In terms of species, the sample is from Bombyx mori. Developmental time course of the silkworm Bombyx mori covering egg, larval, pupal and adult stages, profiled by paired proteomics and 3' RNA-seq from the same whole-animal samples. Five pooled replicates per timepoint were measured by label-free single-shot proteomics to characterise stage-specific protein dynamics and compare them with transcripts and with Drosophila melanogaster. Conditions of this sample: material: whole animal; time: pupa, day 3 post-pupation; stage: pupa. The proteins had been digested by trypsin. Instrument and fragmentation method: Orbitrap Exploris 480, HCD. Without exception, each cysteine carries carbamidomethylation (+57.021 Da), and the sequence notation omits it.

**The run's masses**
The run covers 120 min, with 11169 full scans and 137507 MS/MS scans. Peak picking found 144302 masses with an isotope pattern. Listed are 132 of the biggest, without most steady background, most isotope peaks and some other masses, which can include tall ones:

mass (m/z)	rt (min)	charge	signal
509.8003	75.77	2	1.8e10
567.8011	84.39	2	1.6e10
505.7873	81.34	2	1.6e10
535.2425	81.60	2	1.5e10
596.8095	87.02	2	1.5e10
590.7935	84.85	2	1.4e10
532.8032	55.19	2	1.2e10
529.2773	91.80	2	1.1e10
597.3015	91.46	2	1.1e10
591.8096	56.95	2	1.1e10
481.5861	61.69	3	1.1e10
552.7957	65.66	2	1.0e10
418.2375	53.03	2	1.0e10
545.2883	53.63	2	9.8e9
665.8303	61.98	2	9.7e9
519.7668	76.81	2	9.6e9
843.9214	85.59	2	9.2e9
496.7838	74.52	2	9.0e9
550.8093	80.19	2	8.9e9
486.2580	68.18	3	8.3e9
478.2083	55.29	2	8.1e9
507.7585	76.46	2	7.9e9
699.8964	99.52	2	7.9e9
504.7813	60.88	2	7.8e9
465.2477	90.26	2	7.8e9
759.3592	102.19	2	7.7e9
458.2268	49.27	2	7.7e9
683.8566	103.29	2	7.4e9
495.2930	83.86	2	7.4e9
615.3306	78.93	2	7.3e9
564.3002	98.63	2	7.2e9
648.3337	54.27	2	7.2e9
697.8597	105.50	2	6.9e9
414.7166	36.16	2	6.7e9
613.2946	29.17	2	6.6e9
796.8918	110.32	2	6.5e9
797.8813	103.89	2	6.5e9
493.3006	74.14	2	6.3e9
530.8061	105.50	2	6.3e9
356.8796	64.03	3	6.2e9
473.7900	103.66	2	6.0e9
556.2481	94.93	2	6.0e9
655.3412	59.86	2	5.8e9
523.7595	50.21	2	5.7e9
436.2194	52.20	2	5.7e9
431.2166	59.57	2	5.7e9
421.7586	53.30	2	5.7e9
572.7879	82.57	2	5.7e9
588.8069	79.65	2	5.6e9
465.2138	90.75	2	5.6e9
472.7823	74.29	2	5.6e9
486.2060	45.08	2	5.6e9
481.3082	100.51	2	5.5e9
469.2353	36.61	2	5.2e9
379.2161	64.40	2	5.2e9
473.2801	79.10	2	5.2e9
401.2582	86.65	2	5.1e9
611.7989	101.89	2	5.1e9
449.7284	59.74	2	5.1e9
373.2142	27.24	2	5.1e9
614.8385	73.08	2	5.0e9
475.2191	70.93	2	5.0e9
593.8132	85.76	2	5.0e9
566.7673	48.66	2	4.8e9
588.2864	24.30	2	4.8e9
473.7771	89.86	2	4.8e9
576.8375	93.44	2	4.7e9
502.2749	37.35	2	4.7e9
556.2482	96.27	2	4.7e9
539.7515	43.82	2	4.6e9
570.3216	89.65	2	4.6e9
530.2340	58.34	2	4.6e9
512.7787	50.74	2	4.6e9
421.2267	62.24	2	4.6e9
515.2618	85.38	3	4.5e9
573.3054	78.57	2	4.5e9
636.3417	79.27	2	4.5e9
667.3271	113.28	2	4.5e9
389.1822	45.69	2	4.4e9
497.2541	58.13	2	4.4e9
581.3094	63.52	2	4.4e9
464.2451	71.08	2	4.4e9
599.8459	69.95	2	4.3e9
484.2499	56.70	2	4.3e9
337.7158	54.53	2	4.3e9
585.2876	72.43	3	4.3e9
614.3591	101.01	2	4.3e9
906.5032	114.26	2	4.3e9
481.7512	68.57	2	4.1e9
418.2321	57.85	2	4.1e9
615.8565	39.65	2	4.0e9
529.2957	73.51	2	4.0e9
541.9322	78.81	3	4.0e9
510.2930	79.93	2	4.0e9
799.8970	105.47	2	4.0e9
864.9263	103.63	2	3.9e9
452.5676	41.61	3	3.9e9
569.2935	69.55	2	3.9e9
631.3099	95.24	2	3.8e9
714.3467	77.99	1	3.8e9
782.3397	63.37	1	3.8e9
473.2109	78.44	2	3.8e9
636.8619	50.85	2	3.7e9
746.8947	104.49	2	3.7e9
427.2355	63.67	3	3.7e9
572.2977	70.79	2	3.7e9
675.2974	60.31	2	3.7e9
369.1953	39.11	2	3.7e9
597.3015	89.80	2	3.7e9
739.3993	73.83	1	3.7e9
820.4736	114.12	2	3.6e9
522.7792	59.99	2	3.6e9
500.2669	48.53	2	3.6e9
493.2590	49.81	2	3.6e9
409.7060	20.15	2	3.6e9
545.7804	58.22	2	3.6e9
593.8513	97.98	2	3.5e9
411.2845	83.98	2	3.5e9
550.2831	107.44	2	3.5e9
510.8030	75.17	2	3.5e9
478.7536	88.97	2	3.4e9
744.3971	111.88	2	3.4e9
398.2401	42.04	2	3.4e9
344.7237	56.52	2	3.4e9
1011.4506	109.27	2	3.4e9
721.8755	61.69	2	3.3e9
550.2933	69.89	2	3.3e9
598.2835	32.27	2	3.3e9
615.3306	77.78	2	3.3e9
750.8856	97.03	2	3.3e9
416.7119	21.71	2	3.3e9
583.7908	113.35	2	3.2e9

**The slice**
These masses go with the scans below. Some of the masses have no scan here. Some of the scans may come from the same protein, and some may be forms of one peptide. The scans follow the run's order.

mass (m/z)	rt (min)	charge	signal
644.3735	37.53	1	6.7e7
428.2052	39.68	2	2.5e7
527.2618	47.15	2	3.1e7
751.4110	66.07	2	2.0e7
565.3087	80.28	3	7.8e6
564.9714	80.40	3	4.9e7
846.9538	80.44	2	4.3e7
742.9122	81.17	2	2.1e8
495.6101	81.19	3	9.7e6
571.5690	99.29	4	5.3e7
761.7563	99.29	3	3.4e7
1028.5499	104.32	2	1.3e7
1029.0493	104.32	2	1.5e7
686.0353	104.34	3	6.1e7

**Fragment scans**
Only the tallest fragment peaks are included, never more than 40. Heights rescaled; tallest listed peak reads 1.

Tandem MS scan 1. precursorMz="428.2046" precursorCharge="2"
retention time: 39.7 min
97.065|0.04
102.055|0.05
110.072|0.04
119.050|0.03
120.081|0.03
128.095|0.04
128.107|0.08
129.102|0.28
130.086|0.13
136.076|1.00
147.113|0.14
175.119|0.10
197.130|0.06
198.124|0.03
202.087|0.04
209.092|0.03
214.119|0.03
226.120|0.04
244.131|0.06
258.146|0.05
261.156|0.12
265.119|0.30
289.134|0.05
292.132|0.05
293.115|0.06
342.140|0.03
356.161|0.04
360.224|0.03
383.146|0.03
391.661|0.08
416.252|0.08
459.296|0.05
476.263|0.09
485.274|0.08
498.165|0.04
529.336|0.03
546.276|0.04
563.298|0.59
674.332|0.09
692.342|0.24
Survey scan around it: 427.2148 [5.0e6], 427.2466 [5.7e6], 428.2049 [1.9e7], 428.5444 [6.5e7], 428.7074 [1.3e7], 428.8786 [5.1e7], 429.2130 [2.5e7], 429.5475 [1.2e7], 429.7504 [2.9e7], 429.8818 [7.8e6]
Ions assigned:
y1: 175.119
y4: 476.263
y5: 563.298
y6: 692.342
b2: 293.115
y2-NH3: 289.134
y5-NH3: 546.276
y6-H2O: 674.332
a2: 265.119
internal-SGL: 258.146
immonium E: 102.055
immonium Y: 136.076
Best candidate: YESGLMR
Confidence in the match: high, 98%

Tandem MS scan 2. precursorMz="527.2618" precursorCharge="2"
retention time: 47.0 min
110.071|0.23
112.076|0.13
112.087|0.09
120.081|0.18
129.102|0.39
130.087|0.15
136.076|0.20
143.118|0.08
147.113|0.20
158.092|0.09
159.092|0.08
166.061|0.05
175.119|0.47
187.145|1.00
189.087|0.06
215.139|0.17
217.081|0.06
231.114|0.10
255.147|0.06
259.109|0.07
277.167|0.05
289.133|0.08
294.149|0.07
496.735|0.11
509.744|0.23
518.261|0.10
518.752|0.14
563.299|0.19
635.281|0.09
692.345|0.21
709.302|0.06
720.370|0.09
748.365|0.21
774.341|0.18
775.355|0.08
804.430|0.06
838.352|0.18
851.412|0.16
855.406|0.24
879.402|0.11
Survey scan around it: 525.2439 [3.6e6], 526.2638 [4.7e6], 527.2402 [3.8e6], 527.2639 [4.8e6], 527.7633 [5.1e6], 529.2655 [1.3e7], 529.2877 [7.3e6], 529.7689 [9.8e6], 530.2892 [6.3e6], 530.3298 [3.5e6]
Relative to scan 1, the neutral mass is about 198.11 Da heavier. Recurring here: scan 1's y1, y5 and y6.
Ions assigned:
y1: 175.119
y5: 563.299
y6: 692.345
y7: 855.406
b5: 635.281
b6: 748.365
b7: 879.402
y1-NH3: 158.092
y2-NH3: 289.133
a6: 720.370
a7: 851.412
p-H2O(2+): 518.261
p-NH3(2+): 518.752
immonium R-NH3: 112.087
immonium Y: 136.076
Best candidate: [+42.0106]-RYESGLMR
Confidence in the match: medium, 80%

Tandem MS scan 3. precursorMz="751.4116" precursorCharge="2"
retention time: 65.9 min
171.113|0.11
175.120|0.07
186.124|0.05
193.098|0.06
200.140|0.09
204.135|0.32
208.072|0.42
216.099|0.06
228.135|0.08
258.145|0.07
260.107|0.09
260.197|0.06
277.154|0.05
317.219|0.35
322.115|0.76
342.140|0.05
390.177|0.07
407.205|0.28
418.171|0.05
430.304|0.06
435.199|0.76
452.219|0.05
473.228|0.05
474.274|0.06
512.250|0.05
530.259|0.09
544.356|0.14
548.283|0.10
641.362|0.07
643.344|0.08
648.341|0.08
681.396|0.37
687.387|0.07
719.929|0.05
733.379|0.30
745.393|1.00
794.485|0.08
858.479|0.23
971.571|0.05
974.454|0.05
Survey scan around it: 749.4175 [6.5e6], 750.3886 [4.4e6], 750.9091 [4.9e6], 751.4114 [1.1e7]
Ions assigned:
y2: 204.135
y4: 452.219
y6: 648.341
y7: 745.393
y8: 858.479
y9: 971.571
b2: 171.113
b3: 258.145
b6: 530.259
b7: 643.344
y2-H2O: 186.124
y7-CH4SO: 681.396
y8-CH4SO: 794.485
b6-H2O: 512.250
internal-SQ: 216.099
Best candidate: VASGSQILPPVM[+15.9949]TGK isolated at M+1
Confidence in the match: high, 98%

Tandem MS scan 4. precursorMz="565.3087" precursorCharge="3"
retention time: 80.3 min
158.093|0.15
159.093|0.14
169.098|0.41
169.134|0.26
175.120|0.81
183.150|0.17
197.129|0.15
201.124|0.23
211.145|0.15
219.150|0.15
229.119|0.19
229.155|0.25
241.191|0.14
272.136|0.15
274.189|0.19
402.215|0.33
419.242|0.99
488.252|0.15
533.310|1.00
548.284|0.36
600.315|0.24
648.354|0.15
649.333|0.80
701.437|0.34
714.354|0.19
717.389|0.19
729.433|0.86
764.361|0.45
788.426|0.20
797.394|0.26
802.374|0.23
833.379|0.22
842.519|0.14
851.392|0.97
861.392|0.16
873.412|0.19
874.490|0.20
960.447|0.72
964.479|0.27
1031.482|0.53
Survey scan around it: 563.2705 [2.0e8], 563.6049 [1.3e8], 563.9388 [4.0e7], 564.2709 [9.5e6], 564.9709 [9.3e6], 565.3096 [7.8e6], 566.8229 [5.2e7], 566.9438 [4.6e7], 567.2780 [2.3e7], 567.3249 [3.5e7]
Ions assigned:
y1: 175.120
y3: 419.242
y4: 548.284
y5: 649.333
y6: 764.361
y7: 851.392
y8: 964.479
b5: 533.310
b7: 729.433
b8: 842.519
y1-NH3: 158.093
y3-NH3: 402.215
y7-H2O: 833.379
a7: 701.437
internal-PV-CO: 169.134
internal-PV: 197.129
internal-LS: 201.124
Best candidate: KLYAGPVLSDTEPFR isolated at M+1
Confidence in the match: fairly high, 90%

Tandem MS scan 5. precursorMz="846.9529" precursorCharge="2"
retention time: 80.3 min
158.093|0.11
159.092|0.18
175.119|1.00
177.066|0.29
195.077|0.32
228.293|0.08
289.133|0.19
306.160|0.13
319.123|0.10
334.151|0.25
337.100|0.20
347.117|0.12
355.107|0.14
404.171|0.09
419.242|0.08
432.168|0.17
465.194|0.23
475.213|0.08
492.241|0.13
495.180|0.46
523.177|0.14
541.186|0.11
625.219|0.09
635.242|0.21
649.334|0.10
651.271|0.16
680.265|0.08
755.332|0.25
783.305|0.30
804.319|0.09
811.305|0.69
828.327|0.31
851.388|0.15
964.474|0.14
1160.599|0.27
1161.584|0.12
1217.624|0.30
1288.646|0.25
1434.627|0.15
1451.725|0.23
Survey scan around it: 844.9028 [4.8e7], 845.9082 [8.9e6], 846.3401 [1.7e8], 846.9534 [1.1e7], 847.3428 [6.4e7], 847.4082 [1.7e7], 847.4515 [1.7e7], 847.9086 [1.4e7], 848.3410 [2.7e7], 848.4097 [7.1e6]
Ions assigned:
y1: 175.119
y3: 419.242
y5: 649.334
y7: 851.388
y8: 964.474
y10: 1160.599
y11: 1217.624
y12: 1288.646
y13: 1451.725
y1-NH3: 158.093
Best candidate: KLYAGPVLSDTEPFR
Confidence in the match: high, 99%

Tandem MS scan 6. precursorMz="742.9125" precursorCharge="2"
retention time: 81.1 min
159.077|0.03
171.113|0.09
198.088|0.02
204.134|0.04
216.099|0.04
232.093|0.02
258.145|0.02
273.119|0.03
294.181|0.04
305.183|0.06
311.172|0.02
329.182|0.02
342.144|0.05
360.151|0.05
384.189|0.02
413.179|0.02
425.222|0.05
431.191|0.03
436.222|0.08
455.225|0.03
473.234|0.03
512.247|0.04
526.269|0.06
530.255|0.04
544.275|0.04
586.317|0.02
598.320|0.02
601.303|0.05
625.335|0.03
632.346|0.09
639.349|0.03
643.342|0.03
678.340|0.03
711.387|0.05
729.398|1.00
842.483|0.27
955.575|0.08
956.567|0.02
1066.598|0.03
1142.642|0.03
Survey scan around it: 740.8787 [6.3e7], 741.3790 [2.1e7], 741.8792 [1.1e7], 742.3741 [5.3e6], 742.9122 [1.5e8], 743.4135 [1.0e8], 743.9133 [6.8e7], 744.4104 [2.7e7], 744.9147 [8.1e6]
Ions assigned:
y2: 204.134
y3: 305.183
y4: 436.222
y6: 632.346
y7: 729.398
y8: 842.483
y9: 955.575
b2: 171.113
b3: 258.145
b6: 530.255
b7: 643.342
y7-H2O: 711.387
y10-NH3: 1066.598
b5-H2O: 384.189
b6-H2O: 512.247
b7-H2O: 625.335
internal-AS: 159.077
internal-SQ-H2O: 198.088
internal-SQ: 216.099
internal-SGS: 232.093
internal-GSQ: 273.119
internal-PPV: 294.181
internal-SQI-H2O: 311.172
internal-SQI: 329.182
internal-SGSQ: 360.151
internal-PPVM: 425.222
internal-PPVMT: 526.269
Best candidate: VASGSQILPPVMTGK
Confidence in the match: high, 99%

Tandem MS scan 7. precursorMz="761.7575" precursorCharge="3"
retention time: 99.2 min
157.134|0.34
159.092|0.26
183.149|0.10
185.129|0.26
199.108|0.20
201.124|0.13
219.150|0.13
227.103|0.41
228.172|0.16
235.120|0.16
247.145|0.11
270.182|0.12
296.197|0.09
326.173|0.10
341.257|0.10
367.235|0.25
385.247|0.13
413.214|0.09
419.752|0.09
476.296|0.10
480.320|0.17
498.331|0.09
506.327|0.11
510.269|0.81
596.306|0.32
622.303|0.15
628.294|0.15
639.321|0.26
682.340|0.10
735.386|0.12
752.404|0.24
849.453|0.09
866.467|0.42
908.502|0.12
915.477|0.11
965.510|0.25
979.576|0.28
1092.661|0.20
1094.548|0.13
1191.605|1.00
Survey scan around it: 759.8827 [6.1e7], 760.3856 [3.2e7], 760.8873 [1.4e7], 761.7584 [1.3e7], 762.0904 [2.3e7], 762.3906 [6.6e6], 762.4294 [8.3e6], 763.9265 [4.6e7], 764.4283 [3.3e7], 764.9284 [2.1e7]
Ions assigned:
y3: 413.214
y4: 510.269
y6: 752.404
y8: 965.510
y9: 1094.548
y10: 1191.605
y10(2+): 596.306
b2: 228.172
b3: 341.257
b9: 979.576
b10: 1092.661
internal-PE-CO: 199.108
internal-PE: 227.103
internal-PH: 235.120
internal-PEV: 326.173
internal-PEVNLE: 682.340
immonium W: 159.092
Best candidate: VKLPAGNWLIPEVNLEPHEK
Confidence in the match: high, 99%

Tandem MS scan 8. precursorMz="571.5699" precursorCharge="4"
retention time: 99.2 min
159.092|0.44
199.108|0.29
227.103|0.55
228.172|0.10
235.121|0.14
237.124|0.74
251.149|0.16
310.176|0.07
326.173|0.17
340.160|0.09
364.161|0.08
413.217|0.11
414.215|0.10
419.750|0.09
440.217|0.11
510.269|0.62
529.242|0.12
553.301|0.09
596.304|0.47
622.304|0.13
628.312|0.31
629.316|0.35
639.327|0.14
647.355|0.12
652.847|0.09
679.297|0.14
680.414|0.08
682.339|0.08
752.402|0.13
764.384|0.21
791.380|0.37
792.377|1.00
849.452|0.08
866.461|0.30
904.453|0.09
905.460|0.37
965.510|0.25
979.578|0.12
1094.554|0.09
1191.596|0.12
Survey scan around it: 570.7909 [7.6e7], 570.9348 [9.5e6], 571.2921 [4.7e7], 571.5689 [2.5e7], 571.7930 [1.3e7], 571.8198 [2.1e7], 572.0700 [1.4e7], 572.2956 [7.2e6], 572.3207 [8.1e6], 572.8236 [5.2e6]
The same neutral mass as scan 7, in a different charge state and at about the same time. The peaks in common include scan 7's b9, y3, y4, y6, y8, y9, y10 and y10(2+).
Ions assigned:
y3: 413.217
y4: 510.269
y6: 752.402
y8: 965.510
y9: 1094.554
y10: 1191.596
y10(2+): 596.304
y11(2+): 652.847
b2: 228.172
b7: 680.414
b9: 979.578
internal-PEV: 326.173
internal-EPH: 364.161
internal-PEVN: 440.217
internal-PEVNL: 553.301
internal-PAGNWL: 639.327
immonium W: 159.092
Best candidate: VKLPAGNWLIPEVNLEPHEK
Confidence in the match: fairly high, 90%
Probably mixed in: IHYDVYIFA/2 at m/z 570.79, with y2 237.124, b2 251.149, b3 414.215, b4 529.242, b5 628.312, b6 791.380

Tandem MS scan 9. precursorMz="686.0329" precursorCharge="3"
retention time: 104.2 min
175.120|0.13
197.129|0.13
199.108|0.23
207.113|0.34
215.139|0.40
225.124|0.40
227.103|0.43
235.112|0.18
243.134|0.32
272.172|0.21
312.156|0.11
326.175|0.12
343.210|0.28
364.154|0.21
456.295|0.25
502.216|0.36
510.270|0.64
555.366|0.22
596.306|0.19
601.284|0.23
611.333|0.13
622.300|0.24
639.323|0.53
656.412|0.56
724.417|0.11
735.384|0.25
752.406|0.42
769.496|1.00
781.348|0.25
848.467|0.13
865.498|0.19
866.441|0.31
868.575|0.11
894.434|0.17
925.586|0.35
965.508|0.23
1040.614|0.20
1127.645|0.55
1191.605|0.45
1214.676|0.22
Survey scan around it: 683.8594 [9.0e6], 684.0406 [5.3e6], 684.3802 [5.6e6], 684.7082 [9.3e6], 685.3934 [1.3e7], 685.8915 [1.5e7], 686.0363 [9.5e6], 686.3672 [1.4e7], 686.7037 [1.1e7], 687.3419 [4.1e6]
Relative to scan 8, this peptide measures about 227.17 Da lighter. Recurring here: that scan's y4, y8, y10 and y10(2+). Moved by the same mass: scan 8's b9 to 752.406 (b7 here).
Ions assigned:
y3(2+): 207.113
y4: 510.270
y7: 866.441
y8: 965.508
y10: 1191.605
y10(2+): 596.306
b6: 639.323
b7: 752.406
b8: 865.498
b6-NH3: 622.300
b7-NH3: 735.384
b8-NH3: 848.467
a6: 611.333
a7: 724.417
Best candidate: LPAGNWLIPEVNLEPHEK
Confidence in the match: fairly high, 90%

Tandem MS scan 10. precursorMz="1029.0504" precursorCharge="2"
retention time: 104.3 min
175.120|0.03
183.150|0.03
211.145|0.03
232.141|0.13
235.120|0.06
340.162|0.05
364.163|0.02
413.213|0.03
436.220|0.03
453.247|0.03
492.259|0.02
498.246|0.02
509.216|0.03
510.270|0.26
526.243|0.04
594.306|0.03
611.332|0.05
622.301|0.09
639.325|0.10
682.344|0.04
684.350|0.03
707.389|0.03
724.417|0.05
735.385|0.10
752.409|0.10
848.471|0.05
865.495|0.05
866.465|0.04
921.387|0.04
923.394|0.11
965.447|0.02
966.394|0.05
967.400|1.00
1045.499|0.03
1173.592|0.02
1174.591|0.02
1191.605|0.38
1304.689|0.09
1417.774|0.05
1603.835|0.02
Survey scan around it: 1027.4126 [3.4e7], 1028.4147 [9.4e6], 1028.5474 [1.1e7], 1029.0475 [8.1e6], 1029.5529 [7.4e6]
Ions assigned:
y3: 413.213
y4: 510.270
y10: 1191.605
y13: 1603.835
b2: 211.145
b5: 453.247
b6: 639.325
b7: 752.409
b8: 865.495
b12: 1304.689
b13: 1417.774
y4-H2O: 492.259
y10-H2O: 1173.592
y10-NH3: 1174.591
b5-NH3: 436.220
b6-NH3: 622.301
b7-NH3: 735.385
b8-NH3: 848.471
a2: 183.150
a6: 611.332
a7: 724.417
internal-PH: 235.120
internal-PAGN: 340.162
internal-EPH: 364.163
internal-PAGNW: 526.243
internal-PEVNLE: 682.344
Best candidate: LPAGNWLIPEVNLEPHEK isolated at M+1
Confidence in the match: high, 99%

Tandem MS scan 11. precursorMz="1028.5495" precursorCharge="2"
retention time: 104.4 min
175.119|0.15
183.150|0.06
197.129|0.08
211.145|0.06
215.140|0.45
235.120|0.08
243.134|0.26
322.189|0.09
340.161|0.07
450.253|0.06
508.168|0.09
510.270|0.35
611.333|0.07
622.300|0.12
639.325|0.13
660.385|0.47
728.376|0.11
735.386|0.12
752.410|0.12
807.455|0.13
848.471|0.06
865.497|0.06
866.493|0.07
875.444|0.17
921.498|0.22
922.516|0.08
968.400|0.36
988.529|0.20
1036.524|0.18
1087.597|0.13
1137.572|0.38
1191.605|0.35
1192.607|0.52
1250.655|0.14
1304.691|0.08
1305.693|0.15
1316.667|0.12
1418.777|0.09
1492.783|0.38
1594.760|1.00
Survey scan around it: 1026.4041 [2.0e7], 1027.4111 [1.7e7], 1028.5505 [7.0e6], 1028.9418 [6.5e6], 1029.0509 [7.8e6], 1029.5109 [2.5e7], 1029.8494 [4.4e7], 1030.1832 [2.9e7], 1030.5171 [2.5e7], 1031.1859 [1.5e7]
The same neutral mass as scan 9, in a different charge state and at about the same time. The peaks in common include scan 9's b6, b7, b8, y4 and y10.
Ions assigned:
y4: 510.270
y10: 1191.605
b2: 211.145
b6: 639.325
b7: 752.410
b8: 865.497
b12: 1304.691
b6-NH3: 622.300
b7-NH3: 735.386
b8-NH3: 848.471
a2: 183.150
a6: 611.333
b8 M+1: 866.493
Best candidate: LPAGNWLIPEVNLEPHEK
Confidence in the match: fairly high, 90%

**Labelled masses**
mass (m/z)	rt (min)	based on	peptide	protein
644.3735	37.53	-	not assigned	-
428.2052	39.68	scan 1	YESGLMR	bGRP3
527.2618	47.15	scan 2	[+42.0106]-RYESGLMR (uncertain)	bGRP3, if the peptide is right
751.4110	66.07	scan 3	VASGSQILPPVM[+15.9949]TGK isolated at M+1	bGRP3
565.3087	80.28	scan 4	KLYAGPVLSDTEPFR isolated at M+1	bGRP3
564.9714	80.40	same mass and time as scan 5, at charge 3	KLYAGPVLSDTEPFR	bGRP3
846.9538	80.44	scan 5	KLYAGPVLSDTEPFR	bGRP3
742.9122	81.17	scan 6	VASGSQILPPVMTGK	bGRP3
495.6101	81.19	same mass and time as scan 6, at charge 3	VASGSQILPPVMTGK	bGRP3
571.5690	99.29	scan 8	VKLPAGNWLIPEVNLEPHEK	bGRP3
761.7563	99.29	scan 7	VKLPAGNWLIPEVNLEPHEK	bGRP3
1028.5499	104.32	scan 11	LPAGNWLIPEVNLEPHEK	bGRP3
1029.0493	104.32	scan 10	LPAGNWLIPEVNLEPHEK isolated at M+1	bGRP3
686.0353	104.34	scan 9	LPAGNWLIPEVNLEPHEK	bGRP3

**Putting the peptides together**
- Scans 1, 3, 4, 5, 6, 7, 8, 9, 10 and 11: 5 peptides of Beta-1,3-glucan recognition protein 3 (bGRP3, B5BSX8). These scans cover residues 264-278, 296-315, 322-328 and 341-355 of its 489 residues. Scan 2 may belong here too.